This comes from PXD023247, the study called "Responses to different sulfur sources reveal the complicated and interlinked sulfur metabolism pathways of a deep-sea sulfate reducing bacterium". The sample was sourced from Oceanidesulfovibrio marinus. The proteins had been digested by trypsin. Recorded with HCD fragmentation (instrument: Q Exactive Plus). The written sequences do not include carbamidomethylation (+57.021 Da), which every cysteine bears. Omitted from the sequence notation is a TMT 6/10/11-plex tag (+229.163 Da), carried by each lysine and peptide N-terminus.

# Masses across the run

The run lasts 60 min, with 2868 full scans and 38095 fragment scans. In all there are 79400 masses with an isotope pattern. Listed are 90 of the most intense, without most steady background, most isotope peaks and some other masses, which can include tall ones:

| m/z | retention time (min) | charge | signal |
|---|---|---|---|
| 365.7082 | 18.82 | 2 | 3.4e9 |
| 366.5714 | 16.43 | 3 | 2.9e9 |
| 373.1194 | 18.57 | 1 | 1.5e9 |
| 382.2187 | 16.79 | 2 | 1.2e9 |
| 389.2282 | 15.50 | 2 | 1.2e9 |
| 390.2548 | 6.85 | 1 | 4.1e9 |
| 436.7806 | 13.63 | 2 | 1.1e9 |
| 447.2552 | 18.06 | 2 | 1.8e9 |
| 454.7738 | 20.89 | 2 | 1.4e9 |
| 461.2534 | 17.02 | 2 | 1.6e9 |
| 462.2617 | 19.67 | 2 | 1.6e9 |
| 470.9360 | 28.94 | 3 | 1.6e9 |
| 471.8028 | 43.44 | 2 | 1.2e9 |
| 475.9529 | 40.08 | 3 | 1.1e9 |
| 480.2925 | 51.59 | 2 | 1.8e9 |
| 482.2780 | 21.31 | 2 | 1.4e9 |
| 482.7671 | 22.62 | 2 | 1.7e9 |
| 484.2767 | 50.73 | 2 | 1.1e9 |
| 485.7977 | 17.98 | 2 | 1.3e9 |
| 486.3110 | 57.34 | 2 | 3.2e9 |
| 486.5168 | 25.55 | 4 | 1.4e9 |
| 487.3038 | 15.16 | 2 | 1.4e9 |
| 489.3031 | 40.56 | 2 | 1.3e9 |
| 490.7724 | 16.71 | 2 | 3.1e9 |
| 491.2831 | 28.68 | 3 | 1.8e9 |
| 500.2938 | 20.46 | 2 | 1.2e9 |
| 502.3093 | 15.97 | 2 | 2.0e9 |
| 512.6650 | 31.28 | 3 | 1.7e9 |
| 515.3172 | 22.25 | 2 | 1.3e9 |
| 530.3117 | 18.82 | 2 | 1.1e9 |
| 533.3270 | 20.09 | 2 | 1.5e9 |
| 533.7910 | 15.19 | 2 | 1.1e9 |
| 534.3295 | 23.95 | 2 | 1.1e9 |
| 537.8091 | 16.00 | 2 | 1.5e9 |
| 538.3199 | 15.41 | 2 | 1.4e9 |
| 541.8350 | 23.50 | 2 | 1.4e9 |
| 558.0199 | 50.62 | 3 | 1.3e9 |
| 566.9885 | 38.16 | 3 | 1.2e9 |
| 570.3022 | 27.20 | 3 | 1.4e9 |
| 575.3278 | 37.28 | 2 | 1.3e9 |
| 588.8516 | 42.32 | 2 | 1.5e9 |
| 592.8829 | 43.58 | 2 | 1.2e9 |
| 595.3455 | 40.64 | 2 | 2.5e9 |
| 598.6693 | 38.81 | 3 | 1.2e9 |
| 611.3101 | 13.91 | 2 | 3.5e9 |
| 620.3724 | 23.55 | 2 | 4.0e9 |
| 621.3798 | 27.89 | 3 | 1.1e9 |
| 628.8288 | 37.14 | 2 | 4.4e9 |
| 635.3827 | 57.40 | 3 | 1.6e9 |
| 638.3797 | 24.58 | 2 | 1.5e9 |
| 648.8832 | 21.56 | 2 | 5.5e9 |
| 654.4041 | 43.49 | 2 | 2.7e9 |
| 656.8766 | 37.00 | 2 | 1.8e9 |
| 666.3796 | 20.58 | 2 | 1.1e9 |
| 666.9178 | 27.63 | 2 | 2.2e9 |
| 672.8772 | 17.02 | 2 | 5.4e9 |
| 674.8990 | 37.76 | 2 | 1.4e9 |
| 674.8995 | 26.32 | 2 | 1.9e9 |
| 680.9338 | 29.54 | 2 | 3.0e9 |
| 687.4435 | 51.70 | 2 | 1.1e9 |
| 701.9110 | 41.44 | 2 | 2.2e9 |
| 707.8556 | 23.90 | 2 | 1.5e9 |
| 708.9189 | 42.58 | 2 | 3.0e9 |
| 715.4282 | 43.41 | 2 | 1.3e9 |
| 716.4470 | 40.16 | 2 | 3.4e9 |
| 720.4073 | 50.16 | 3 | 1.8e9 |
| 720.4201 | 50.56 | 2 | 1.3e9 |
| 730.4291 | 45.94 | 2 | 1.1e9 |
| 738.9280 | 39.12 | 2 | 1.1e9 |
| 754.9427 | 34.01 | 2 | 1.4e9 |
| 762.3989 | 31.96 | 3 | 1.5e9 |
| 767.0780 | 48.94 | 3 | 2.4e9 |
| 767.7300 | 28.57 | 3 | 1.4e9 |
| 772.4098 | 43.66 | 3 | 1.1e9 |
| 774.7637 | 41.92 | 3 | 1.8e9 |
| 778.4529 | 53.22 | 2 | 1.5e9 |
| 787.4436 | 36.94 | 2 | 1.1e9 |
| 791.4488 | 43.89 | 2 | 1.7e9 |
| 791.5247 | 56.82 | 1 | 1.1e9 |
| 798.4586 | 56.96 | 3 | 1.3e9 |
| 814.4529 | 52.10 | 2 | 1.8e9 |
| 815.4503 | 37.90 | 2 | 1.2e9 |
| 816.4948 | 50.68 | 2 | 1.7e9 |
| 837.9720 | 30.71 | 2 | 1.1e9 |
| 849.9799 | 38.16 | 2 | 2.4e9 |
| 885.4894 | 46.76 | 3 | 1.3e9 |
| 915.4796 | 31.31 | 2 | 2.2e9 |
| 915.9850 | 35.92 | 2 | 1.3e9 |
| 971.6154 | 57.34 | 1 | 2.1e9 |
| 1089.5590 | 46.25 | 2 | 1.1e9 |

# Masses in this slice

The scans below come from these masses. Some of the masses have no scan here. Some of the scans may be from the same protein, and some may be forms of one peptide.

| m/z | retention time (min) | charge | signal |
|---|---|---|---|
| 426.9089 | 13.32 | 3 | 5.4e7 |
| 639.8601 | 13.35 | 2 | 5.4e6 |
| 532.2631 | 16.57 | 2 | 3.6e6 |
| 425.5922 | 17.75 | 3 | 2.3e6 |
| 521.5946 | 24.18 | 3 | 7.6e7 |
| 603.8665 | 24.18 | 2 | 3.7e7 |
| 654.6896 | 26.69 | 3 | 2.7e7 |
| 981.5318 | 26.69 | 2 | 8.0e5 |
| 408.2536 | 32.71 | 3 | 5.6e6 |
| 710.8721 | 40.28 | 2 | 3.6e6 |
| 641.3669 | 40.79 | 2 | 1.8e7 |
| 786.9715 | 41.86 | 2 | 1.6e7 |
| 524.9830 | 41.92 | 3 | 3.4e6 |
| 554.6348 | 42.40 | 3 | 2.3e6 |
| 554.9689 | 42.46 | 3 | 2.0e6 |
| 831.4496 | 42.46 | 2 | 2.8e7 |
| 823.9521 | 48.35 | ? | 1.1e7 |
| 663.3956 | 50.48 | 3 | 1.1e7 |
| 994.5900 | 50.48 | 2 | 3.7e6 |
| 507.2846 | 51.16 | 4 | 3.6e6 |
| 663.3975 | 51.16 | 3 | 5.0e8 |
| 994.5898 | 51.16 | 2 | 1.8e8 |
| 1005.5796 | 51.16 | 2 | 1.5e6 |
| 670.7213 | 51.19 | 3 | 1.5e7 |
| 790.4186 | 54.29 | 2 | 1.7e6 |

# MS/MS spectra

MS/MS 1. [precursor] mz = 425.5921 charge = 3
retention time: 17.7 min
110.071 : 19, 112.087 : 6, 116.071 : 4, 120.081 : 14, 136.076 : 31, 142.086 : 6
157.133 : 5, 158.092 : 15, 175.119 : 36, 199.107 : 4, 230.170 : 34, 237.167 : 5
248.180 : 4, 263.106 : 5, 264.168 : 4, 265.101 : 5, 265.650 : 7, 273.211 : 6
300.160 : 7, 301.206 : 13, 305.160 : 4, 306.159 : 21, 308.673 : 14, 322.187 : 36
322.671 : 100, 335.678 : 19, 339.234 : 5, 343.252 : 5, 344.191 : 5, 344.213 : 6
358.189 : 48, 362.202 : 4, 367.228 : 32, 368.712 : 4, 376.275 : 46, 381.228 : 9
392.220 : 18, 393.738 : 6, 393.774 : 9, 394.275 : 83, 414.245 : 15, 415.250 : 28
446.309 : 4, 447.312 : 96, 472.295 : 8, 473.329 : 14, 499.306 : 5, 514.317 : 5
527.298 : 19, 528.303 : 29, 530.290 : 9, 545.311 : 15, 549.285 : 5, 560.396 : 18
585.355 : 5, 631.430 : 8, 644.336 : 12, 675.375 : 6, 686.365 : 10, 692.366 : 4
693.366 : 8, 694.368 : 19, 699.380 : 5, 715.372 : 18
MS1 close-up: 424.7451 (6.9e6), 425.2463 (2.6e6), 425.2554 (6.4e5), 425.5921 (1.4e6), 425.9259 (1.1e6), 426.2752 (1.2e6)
Fragment matches:
376.275 y1
447.312 y2
560.396 y3
631.430 y4
367.228 b1
530.290 b2
265.650 b2++
644.336 b3
322.671 b3++
715.372 b4
358.189 b4++
339.234 a1
110.071 imm(H)
136.076 imm(Y)
230.170 whole tag
Ranking:
1) HYNALAK | almost certain, 99%

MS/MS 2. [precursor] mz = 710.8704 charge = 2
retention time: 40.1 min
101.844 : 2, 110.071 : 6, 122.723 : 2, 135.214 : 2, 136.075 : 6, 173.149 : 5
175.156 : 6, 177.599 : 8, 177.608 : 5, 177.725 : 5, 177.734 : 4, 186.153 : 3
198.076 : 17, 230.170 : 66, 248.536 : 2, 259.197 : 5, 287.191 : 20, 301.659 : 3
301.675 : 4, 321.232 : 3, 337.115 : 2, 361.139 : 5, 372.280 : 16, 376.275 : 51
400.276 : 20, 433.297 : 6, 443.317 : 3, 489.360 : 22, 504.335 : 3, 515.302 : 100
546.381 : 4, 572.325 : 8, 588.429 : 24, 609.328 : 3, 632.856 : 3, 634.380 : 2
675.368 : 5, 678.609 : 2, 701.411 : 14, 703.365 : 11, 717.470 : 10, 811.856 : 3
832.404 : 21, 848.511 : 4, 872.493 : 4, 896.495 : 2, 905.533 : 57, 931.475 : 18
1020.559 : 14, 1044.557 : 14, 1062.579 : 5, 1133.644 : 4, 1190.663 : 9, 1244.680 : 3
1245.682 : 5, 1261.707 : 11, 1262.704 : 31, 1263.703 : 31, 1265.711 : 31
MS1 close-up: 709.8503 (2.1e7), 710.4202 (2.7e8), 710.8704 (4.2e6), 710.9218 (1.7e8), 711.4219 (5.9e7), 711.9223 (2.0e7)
Fragment matches: nothing assigned
Ranking: no peptide assigned
Seems to contain ions of: GIDGMEVLK/2 at m/z 710.42, with y1 376.275, b2 400.276, y2 489.360, b3 515.302, b4 572.325, y3 588.429, b5 703.365, y4 717.470, b6 832.404, y5 848.511, y6 905.533, b7 931.475, y7 1020.559, b8 1044.557, y8 1133.644

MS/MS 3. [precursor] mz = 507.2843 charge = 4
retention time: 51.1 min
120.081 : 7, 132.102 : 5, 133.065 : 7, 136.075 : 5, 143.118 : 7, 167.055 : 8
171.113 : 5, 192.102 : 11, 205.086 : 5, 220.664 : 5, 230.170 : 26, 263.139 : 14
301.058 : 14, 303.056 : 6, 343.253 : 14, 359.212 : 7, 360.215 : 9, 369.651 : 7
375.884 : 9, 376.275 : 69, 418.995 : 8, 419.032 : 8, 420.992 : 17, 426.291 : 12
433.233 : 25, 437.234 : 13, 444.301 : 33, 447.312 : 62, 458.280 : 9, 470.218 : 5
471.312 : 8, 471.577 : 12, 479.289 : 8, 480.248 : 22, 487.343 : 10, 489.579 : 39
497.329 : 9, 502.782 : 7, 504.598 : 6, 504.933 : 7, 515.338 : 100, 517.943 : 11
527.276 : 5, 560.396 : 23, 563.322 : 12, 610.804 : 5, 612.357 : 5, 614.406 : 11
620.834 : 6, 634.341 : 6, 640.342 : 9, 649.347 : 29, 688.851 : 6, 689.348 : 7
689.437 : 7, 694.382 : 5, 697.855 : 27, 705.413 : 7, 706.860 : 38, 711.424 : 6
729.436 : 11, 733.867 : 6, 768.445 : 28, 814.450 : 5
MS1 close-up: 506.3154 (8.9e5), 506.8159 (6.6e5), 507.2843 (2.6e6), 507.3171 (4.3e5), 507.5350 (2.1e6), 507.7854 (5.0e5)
Fragment matches:
376.275 y1
447.312 y2
560.396 y3
563.322 y8++
620.834 y9++
649.347 y10++
706.860 y11++
343.253 b1
444.301 b2
515.338 b3
614.406 b4
729.436 b5
640.342 y10-H2O++
697.855 y11-H2O++
426.291 b2-H2O
497.329 b3-H2O
711.424 b5-H2O
768.445 b6-H2O
487.343 a3
502.782 prec-H2O++++
143.118 int. AV-CO
171.113 int. AV
230.170 whole tag
Ranking:
1) ITAVDGDVLSVELAK, carrying a calcium ion in place of two protons (+37.947 Da) at an undetermined site | highly likely, 90%

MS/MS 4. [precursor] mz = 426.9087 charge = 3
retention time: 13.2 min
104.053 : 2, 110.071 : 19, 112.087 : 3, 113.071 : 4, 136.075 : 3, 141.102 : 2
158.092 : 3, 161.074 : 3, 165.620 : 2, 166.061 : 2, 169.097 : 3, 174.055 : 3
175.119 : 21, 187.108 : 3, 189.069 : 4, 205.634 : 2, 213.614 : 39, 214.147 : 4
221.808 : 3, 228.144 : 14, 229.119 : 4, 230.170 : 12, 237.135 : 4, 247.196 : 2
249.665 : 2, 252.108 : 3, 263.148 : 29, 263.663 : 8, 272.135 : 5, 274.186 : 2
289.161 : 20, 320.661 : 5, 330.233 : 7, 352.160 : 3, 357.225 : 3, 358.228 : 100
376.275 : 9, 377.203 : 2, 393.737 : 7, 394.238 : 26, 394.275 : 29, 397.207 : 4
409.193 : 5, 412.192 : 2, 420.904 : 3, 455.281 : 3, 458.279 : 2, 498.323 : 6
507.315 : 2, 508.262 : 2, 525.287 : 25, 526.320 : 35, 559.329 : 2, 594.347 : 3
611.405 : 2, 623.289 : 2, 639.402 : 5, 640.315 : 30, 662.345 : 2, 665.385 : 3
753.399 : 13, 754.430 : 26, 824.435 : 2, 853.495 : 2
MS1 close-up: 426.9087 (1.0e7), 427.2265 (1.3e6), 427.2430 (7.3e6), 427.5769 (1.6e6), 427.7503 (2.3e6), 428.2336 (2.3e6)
Fragment matches:
175.119 y1
289.161 y2
213.614 y3++
525.287 y4
263.148 y4++
640.315 y5
320.661 y5++
753.399 y6
377.203 y6++
824.435 y7
358.228 b1
455.281 b2
526.320 b3
639.402 b4
754.430 b5
853.495 b6
158.092 y1-NH3
272.135 y2-NH3
409.193 y3-NH3
508.262 y4-NH3
623.289 y5-NH3
330.233 a1
498.323 a3
611.405 a4
420.904 prec-H2O+++
141.102 int. PA-CO
169.097 int. PA
229.119 int. LD
237.135 int. VH
252.108 int. HN
352.160 int. DVH
397.207 int. PALD
110.071 imm(H)
112.087 imm(R-NH3)
230.170 whole tag
Ranking:
1) QPALDVHNR | almost certain, 99%

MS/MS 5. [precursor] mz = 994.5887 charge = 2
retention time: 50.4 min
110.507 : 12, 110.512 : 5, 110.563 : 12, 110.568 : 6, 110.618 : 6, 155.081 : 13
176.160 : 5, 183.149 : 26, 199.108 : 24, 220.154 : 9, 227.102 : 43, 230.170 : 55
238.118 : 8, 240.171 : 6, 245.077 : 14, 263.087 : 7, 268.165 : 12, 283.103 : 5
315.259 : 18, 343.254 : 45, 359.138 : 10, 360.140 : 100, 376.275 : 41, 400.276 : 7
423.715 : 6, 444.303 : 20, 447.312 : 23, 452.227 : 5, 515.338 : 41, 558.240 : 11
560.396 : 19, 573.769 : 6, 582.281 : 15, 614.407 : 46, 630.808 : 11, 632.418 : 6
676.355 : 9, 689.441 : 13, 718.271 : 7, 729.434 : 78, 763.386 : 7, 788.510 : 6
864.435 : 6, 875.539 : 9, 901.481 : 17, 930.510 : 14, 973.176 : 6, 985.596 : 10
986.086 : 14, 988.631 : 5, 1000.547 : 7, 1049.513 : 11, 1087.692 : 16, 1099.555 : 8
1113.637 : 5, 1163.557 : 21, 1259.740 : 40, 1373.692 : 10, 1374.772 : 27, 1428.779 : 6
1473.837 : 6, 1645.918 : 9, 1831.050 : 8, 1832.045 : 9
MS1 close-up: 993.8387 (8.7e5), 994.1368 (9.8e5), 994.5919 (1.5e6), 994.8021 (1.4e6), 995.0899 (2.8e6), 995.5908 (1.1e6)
Relative to scan 3, this peptide measures about 37.95 Da lighter. Recurring here: that scan's b1, b2, b3, b4, b5, y1, y2 and y3.
Fragment matches:
376.275 y1
447.312 y2
560.396 y3
689.441 y4
788.510 y5
875.539 y6
988.631 y7
1087.692 y8
1259.740 y10
1374.772 y11
1473.837 y12
1645.918 y14
343.254 b1
444.303 b2
515.338 b3
614.407 b4
729.434 b5
901.481 b7
1000.547 b8
1113.637 b9
1428.779 b12
315.259 a1
230.170 whole tag
Ranking:
1) ITAVDGDVLSVELAK | almost certain, 99%

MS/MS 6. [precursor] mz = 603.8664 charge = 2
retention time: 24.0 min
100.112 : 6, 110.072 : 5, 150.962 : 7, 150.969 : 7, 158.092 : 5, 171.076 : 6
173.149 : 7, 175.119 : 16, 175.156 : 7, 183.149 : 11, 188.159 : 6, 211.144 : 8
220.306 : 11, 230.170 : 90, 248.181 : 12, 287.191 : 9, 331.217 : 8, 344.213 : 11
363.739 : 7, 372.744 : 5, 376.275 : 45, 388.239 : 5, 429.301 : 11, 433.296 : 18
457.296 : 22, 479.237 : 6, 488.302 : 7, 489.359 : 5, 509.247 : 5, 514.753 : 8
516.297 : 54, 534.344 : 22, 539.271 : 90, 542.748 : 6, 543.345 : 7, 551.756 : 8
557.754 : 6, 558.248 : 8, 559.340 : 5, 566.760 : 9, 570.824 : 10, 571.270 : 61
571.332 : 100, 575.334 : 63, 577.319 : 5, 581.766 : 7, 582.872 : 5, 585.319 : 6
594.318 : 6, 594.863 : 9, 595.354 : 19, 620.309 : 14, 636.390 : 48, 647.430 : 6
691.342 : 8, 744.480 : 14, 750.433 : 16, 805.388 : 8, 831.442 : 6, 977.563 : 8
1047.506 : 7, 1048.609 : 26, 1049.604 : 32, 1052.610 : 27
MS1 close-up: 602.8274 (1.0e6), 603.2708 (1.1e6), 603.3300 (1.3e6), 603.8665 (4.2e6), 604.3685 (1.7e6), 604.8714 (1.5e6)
Fragment matches:
376.275 y1
636.390 y3
750.433 y4
287.191 b1
344.213 b2
457.296 b3
429.301 a3
594.863 prec-H2O++
595.354 prec-NH3++
230.170 whole tag
Ranking:
1) GGLNPYK | almost certain, 99%

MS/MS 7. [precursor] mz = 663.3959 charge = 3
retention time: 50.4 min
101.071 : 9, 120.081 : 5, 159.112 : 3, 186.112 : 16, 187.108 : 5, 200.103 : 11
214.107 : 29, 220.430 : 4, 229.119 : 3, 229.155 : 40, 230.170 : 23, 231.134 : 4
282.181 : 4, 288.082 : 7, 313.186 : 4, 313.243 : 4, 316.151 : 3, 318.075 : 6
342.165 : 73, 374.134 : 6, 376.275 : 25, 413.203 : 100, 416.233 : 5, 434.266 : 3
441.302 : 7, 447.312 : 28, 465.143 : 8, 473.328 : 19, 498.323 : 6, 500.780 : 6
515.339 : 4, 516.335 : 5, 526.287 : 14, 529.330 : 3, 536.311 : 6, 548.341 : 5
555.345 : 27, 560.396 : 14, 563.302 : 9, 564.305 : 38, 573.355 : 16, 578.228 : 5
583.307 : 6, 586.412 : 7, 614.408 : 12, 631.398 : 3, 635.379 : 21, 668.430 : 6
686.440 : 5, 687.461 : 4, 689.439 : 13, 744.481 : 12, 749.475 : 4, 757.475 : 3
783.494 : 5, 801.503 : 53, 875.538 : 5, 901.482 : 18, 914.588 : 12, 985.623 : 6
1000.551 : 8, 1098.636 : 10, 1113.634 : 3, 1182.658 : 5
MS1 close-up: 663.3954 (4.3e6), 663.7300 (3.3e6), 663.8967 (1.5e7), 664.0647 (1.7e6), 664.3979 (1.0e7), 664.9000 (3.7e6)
The same neutral mass as scan 5, at another charge and at about the same time. The peaks in common include that scan's b7, b8, b9, y1, y2, y3, y4 and y6.
Fragment matches:
376.275 y1
447.312 y2
560.396 y3
689.439 y4
875.538 y6
515.339 b3
614.408 b4
901.482 b7
1000.551 b8
1113.634 b9
1182.658 b10-H2O
586.412 a4
230.170 whole tag
Ranking:
1) ITAVDGDVLSVELAK | almost certain, 99%

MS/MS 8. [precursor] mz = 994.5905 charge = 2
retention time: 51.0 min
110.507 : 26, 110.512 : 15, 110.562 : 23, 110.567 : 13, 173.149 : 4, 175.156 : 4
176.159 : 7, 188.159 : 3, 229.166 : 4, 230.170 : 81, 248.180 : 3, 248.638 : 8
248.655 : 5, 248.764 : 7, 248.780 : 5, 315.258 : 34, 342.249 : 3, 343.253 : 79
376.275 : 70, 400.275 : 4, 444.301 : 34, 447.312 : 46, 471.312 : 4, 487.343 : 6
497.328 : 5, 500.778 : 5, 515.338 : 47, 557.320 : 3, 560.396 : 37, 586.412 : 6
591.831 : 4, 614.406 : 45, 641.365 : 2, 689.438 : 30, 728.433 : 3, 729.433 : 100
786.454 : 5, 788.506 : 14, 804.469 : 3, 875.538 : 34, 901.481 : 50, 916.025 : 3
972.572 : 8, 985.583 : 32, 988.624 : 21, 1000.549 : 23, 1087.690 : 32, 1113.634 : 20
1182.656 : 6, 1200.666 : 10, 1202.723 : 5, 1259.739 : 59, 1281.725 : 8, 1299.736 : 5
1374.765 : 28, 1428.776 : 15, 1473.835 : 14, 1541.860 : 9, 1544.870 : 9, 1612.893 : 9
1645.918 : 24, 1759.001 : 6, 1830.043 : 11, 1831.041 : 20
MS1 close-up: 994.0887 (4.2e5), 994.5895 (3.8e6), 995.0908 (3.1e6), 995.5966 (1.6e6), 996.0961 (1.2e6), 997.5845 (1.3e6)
Same neutral mass as scan 7, in a different charge state. Recurring here: that scan's b7, b8, b9, y1, y2, y3, y4 and y6.
Fragment matches:
376.275 y1
447.312 y2
560.396 y3
689.438 y4
788.506 y5
875.538 y6
988.624 y7
1087.690 y8
1202.723 y9
1259.739 y10
1374.765 y11
1473.835 y12
1544.870 y13
1645.918 y14
343.253 b1
444.301 b2
515.338 b3
614.406 b4
729.433 b5
786.454 b6
901.481 b7
1000.549 b8
1113.634 b9
1200.666 b10
1299.736 b11
1428.776 b12
1541.860 b13
1612.893 b14
497.328 b3-H2O
1182.656 b10-H2O
1281.725 b11-H2O
315.258 a1
487.343 a3
586.412 a4
985.583 prec-H2O++
230.170 whole tag
Ranking:
1) ITAVDGDVLSVELAK | almost certain, 99%

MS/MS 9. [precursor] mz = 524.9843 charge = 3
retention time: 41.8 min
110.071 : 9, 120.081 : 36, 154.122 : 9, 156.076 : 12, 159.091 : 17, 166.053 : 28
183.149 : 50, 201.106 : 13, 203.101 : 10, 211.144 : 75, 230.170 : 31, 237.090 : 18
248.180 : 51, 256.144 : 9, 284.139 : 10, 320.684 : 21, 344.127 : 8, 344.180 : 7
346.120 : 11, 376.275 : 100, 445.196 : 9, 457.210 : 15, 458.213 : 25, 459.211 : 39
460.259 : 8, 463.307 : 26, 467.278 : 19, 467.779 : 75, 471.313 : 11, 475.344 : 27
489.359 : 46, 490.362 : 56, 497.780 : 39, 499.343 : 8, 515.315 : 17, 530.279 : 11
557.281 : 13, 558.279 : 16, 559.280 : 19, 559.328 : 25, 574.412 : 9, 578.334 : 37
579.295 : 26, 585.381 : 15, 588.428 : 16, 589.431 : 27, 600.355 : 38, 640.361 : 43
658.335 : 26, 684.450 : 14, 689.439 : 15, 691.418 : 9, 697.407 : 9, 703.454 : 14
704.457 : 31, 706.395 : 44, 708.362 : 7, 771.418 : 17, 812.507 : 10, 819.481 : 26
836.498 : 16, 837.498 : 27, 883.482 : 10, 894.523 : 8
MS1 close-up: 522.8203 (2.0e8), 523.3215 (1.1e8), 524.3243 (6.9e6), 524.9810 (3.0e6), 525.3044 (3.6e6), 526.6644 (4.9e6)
Fragment matches:
376.275 y1
475.344 y2
574.412 y3
689.439 y4
530.279 b3
658.335 b4
771.418 b5
230.170 whole tag
Ranking:
1) NADQLIDVVK | highly likely, 90%

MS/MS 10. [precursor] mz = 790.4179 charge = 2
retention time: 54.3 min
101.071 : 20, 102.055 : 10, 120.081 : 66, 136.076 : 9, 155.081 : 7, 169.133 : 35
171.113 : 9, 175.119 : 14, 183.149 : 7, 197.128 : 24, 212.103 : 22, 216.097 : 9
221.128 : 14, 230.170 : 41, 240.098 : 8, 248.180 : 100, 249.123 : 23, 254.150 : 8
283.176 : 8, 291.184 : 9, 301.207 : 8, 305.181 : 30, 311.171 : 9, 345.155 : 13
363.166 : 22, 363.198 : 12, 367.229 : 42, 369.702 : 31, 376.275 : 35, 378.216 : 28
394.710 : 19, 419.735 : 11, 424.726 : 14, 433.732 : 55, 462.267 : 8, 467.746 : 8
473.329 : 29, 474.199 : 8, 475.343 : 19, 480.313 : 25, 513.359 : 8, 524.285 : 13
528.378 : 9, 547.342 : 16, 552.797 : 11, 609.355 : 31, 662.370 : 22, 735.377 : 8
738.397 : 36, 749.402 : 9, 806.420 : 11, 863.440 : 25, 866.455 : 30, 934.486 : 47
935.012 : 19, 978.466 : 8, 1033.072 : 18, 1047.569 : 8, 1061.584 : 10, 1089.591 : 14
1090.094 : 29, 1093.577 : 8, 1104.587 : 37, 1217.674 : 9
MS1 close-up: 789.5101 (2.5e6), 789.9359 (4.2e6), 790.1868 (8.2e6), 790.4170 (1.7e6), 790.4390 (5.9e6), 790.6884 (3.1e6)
Fragment matches: nothing assigned
Ranking: unknown

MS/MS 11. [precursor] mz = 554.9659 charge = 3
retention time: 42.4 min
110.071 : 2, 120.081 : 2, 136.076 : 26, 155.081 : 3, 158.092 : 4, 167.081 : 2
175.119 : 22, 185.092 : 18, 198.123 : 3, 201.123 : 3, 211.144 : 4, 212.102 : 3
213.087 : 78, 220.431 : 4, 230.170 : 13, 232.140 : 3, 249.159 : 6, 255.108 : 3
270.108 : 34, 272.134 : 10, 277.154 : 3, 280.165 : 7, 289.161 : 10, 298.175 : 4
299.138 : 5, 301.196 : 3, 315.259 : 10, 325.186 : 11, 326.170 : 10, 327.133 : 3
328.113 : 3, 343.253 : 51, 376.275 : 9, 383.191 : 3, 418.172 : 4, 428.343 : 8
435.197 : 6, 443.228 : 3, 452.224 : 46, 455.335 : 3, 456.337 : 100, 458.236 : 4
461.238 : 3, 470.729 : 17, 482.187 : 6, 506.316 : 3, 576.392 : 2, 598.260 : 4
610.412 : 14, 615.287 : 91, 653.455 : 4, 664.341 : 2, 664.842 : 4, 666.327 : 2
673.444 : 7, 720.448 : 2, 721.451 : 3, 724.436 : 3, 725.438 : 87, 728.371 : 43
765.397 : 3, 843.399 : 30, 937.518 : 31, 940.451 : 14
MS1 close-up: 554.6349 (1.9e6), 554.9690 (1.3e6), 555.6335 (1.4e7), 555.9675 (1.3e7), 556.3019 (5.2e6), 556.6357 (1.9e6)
Fragment matches: nothing assigned
Ranking: unidentified

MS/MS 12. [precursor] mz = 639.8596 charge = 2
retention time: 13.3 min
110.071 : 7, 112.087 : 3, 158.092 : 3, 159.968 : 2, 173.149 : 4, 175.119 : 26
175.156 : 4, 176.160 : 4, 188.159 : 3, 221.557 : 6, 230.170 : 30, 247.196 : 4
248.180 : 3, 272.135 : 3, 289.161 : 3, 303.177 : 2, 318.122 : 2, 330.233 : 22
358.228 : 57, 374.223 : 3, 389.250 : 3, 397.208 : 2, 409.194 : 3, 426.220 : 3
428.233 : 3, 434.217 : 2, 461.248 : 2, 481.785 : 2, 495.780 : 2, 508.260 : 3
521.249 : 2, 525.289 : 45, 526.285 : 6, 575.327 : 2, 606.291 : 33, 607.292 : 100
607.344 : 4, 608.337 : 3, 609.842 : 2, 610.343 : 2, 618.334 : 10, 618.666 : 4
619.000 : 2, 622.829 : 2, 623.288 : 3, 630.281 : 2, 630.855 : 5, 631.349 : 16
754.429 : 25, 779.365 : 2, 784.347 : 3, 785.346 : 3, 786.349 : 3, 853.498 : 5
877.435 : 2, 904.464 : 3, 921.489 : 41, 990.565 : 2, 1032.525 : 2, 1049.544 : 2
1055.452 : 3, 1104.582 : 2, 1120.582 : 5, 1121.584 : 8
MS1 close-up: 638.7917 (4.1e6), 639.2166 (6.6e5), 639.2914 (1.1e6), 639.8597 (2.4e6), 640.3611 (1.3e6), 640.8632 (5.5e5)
The same neutral mass as scan 4, in a different charge state and at about the same time. Recurring here: that scan's b1, b5, b6, y1, y2 and y4.
Fragment matches:
175.119 y1
289.161 y2
426.220 y3
525.289 y4
921.489 y8
461.248 y8++
358.228 b1
754.429 b5
853.498 b6
990.565 b7
495.780 b7++
158.092 y1-NH3
272.135 y2-NH3
409.194 y3-NH3
508.260 y4-NH3
623.288 y5-NH3
904.464 y8-NH3
330.233 a1
630.855 prec-H2O++
631.349 prec-NH3++
397.208 int. PALD
110.071 imm(H)
112.087 imm(R-NH3)
230.170 whole tag
Ranking:
1) QPALDVHNR | almost certain, 99%

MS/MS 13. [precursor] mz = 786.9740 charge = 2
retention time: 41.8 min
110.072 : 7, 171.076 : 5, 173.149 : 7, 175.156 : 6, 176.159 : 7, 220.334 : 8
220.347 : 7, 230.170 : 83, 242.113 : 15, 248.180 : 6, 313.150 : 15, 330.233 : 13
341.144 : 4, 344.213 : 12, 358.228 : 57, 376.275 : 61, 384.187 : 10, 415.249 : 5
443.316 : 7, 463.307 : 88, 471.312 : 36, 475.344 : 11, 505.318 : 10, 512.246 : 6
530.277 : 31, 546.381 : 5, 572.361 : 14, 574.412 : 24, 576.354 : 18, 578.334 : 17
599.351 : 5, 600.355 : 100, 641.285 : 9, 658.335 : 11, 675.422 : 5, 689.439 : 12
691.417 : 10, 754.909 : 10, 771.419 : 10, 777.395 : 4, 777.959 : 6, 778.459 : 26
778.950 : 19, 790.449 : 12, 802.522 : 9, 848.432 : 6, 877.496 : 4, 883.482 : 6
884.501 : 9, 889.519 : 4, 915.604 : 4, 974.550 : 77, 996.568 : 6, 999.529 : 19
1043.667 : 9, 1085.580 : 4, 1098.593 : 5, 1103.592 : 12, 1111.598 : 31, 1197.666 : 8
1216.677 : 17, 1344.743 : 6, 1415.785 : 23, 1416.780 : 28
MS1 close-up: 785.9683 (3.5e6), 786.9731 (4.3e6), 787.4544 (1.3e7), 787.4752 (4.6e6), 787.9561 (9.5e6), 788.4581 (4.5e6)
Same neutral mass as scan 9, in a different charge state and at about the same time. Recurring here: scan 9's b3, b4, b5, y1, y2, y3 and y4.
Fragment matches:
376.275 y1
475.344 y2
574.412 y3
689.439 y4
802.522 y5
915.604 y6
1043.667 y7
344.213 b1
415.249 b2
530.277 b3
658.335 b4
771.419 b5
884.501 b6
999.529 b7
1098.593 b8
1197.666 b9
777.959 prec-H2O++
778.459 prec-NH3++
230.170 whole tag
Ranking:
1) NADQLIDVVK | almost certain, 99%
Further peaks fit a co-eluting peptide: QLEPWLDSK/2 at m/z 787.46, with y2 463.307, b2 471.312, y3 578.334, b3 600.355, y4 691.417, y5 877.496, b5 883.482, y6 974.550, b6 996.568, y7 1103.592, b7 1111.598, y8 1216.677

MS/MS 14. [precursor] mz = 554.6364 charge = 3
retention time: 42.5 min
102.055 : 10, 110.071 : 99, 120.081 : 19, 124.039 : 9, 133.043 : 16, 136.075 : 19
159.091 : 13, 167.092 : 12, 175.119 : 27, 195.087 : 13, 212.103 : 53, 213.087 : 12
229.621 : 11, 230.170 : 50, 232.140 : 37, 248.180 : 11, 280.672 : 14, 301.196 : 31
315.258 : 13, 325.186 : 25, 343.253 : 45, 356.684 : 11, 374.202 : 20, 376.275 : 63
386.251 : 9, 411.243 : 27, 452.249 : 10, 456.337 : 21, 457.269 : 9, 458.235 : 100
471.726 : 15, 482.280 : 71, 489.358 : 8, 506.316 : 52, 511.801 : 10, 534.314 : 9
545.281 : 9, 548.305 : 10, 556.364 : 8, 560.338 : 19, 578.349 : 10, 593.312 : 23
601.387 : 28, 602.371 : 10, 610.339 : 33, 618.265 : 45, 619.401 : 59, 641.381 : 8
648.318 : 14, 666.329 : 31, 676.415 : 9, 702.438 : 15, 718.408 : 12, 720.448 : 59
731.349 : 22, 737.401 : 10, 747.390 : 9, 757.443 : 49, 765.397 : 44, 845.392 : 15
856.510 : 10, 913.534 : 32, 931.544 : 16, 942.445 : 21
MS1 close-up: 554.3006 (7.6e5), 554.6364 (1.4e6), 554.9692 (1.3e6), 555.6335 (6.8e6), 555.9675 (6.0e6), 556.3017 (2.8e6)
Fragment matches:
175.119 y1
232.140 y2
458.235 y4
229.621 y4++
618.265 y5
731.349 y6
845.392 y7
942.445 y8
471.726 y8++
343.253 b1
506.316 b2
619.401 b3
720.448 b4
931.544 b6
601.387 b3-H2O
702.438 b4-H2O
913.534 b6-H2O
315.258 a1
325.186 int. PNL
102.055 imm(E)
133.043 imm(C(cam))
136.075 imm(Y)
230.170 whole tag
Ranking:
1) LYLTPNLCPEGR | almost certain, 99%

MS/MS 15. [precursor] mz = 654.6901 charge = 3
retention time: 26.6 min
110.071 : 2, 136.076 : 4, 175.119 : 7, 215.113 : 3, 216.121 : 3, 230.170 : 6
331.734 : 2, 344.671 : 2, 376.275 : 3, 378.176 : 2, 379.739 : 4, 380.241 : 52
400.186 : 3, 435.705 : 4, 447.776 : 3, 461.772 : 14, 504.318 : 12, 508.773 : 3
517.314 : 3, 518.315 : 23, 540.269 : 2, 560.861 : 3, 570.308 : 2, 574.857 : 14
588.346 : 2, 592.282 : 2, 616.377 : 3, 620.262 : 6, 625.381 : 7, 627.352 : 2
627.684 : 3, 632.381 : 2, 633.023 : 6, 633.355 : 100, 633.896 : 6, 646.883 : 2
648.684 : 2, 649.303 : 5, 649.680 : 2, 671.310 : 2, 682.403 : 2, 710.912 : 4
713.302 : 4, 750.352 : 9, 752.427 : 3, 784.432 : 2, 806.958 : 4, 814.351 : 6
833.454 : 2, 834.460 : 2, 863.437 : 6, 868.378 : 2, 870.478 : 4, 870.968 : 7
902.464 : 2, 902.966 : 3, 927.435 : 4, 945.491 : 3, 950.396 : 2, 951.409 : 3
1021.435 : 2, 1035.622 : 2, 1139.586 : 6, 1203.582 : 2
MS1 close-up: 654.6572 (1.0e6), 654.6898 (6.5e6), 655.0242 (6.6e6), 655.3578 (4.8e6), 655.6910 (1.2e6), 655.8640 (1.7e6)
Fragment matches:
175.119 y1
713.302 y7
814.351 y8
927.435 y9
1203.582 y11
380.241 b3++
461.772 b4++
1035.622 b5
518.315 b5++
574.857 b6++
625.381 b7++
682.403 b9++
710.912 b10++
784.432 b11++
215.113 y2-NH3
378.176 y3-NH3
592.282 y6-CH4SO
649.303 y7-CH4SO
750.352 y8-CH4SO
863.437 y9-CH4SO
1139.586 y11-CH4SO
616.377 b7-H2O++
633.355 prec-CH4SO+++
648.684 prec-H2O+++
136.076 imm(Y)
230.170 whole tag
Ranking:
1) KGDYIITGGGM(ox)YGR | almost certain, 99%
Further peaks fit a co-eluting peptide: YM(ox)MQAAAGCIGSEGDR/3 at m/z 654.63, with b2 540.269, y6 620.262, b3 671.310, y9 950.396, y10 1021.435

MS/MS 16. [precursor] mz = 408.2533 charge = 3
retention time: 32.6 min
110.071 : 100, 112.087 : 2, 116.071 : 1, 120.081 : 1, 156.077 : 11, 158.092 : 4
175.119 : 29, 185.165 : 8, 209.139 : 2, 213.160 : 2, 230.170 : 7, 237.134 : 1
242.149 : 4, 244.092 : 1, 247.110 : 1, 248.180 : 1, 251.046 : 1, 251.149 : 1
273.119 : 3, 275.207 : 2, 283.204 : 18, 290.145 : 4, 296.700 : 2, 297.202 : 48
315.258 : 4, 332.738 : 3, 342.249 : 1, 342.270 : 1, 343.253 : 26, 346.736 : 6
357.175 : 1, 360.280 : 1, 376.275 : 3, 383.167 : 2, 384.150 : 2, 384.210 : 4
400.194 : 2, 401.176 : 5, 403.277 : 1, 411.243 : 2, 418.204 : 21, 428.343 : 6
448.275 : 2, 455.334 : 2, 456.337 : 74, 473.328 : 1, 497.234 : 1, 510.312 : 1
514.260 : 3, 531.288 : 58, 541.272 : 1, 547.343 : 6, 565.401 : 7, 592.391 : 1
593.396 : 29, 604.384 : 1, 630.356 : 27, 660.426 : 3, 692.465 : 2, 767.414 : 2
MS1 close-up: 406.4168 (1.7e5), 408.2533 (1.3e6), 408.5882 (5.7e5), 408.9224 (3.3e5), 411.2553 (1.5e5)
Fragment matches:
175.119 y1
290.145 y2
418.204 y3
531.288 y4
630.356 y5
767.414 y6
384.210 y6++
343.253 b1
456.337 b2
593.396 b3
297.202 b3++
692.465 b4
346.736 b4++
403.277 b5++
158.092 y1-NH3
273.119 y2-NH3
400.194 y3-H2O
401.176 y3-NH3
514.260 y4-NH3
315.258 a1
428.343 a2
565.401 a3
185.165 int. VL-CO
209.139 int. HV-CO
213.160 int. VL
237.134 int. HV
242.149 int. LQ
244.092 int. QD
251.149 int. LH
357.175 int. LQD
110.071 imm(H)
112.087 imm(R-NH3)
230.170 whole tag
Ranking:
1) LLHVLQDR | almost certain, 99%

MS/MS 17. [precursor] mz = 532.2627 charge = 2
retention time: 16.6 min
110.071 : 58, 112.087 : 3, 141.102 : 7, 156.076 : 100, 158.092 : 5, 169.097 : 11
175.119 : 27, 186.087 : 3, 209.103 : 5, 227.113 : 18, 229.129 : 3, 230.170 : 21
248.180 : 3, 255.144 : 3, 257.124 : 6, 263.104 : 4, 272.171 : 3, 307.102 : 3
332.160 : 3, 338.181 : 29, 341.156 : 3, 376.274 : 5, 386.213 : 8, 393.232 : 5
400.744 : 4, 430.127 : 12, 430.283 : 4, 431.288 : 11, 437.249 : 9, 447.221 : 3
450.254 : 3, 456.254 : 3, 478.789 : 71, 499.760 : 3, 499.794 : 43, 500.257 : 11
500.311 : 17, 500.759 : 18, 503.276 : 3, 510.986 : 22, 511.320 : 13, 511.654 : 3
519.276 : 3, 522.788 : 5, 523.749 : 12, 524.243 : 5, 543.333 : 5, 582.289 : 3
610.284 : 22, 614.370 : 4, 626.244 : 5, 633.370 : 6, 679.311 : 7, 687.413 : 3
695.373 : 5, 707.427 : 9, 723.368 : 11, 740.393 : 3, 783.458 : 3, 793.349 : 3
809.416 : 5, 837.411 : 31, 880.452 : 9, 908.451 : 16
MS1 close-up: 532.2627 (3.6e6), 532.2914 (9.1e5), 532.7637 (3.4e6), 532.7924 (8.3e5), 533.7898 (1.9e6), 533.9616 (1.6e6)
Fragment matches:
156.076 y1
227.113 y2
341.156 y3
393.232 b1
450.254 b2
610.284 b3
723.368 b4
837.411 b5
908.451 b6
209.103 y2-H2O
582.289 a3
695.373 a4
809.416 a5
880.452 a6
523.749 prec-NH3++
110.071 imm(H)
230.170 whole tag
Ranking:
1) YGCLNAH | almost certain, 99%

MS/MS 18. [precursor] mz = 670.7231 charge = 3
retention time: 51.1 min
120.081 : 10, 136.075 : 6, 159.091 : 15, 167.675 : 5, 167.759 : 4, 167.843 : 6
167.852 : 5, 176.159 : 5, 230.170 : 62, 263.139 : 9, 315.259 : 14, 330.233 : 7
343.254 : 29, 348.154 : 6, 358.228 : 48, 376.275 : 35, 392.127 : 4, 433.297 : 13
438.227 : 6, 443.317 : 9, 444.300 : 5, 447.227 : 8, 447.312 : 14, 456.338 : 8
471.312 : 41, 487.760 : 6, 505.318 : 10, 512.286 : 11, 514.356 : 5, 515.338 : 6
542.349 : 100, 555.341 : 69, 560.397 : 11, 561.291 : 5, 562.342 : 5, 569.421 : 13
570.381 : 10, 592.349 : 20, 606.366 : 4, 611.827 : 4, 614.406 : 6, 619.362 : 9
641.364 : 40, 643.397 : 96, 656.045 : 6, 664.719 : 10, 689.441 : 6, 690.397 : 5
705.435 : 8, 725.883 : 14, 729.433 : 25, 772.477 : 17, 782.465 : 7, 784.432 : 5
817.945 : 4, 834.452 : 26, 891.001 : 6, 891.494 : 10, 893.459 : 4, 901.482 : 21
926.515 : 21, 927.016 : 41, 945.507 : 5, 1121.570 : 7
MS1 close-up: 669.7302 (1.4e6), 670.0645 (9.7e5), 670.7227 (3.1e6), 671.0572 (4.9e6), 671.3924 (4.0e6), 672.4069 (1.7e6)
Compared with scan 8, this peptide measures about 21.98 Da heavier. Recurring here: that scan's b2, b3, b4, b5, b7, y1, y2 and y3.
Fragment matches:
376.275 y1
447.312 y2
560.397 y3
555.341 y8++
641.364 y10++
834.452 y14++
343.254 b1
444.300 b2
515.338 b3
614.406 b4
729.433 b5
901.482 b7
315.259 a1
664.719 prec-H2O+++
230.170 whole tag
Ranking:
1) ITAVDGDVLSVELAK with a sodium ion in place of a proton (+21.982 Da); the site is not settled | highly likely, 90%

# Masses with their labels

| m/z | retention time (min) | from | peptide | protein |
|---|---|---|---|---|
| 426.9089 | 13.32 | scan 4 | QPALDVHNR | fmt |
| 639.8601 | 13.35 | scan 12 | QPALDVHNR | fmt |
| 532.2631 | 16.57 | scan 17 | YGCLNAH | fmt |
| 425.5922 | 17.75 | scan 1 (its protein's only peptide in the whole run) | HYNALAK | Lactate utilization protein (A0A6P1ZIQ6) (rests on one peptide) |
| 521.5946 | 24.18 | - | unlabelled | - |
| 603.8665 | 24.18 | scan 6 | GGLNPYK | Malate dehydrogenase (A0ABX6NGR0) |
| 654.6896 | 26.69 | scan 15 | KGDYIITGGGM(ox)YGR | yajC |
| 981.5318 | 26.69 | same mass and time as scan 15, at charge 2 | KGDYIITGGGM(ox)YGR | yajC |
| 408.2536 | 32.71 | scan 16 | LLHVLQDR | Fis family transcriptional regulator (A0A6P1ZM12) |
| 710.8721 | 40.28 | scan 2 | unlabelled | - |
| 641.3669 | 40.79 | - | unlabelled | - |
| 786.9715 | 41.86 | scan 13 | NADQLIDVVK | Malate dehydrogenase (A0ABX6NGR0) |
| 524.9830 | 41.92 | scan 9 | NADQLIDVVK | Malate dehydrogenase (A0ABX6NGR0) |
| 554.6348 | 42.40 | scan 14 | LYLTPNLCPEGR | fmt |
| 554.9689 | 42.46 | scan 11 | unlabelled | - |
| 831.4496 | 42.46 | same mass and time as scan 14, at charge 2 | LYLTPNLCPEGR | fmt |
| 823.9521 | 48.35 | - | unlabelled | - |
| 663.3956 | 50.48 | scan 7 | ITAVDGDVLSVELAK | yajC |
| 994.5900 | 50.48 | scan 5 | ITAVDGDVLSVELAK | yajC |
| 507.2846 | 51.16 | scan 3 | ITAVDGDVLSVELAK plus a calcium ion in place of two protons (+37.947 Da), site not determined | yajC |
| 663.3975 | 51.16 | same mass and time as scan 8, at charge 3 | ITAVDGDVLSVELAK | yajC |
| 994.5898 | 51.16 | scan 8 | ITAVDGDVLSVELAK | yajC |
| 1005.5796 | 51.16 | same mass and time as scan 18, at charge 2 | ITAVDGDVLSVELAK, carrying a sodium ion in place of a proton (+21.982 Da) at an undetermined site | yajC |
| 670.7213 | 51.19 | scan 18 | ITAVDGDVLSVELAK with a sodium ion in place of a proton (+21.982 Da); the site is not settled | yajC |
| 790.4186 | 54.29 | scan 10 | unlabelled | - |

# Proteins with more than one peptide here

- Scans 3, 5, 7, 8, 15 and 18: 2 peptides of Sec translocon accessory complex subunit YajC (yajC, A0A6P1ZHS1). These scans cover residues 62-90 of its 122 residues.
- Scans 4, 12, 14 and 17: 3 peptides of Methionyl-tRNA formyltransferase (fmt, A0A6P1ZLD5). These scans cover residues 97-103, 211-219 and 280-291 of its 312 residues.
- Scans 6, 9 and 13: 2 peptides of Malate dehydrogenase (E8L03_13145, A0ABX6NGR0). These scans cover residues 115-124 and 230-236 of its 436 residues.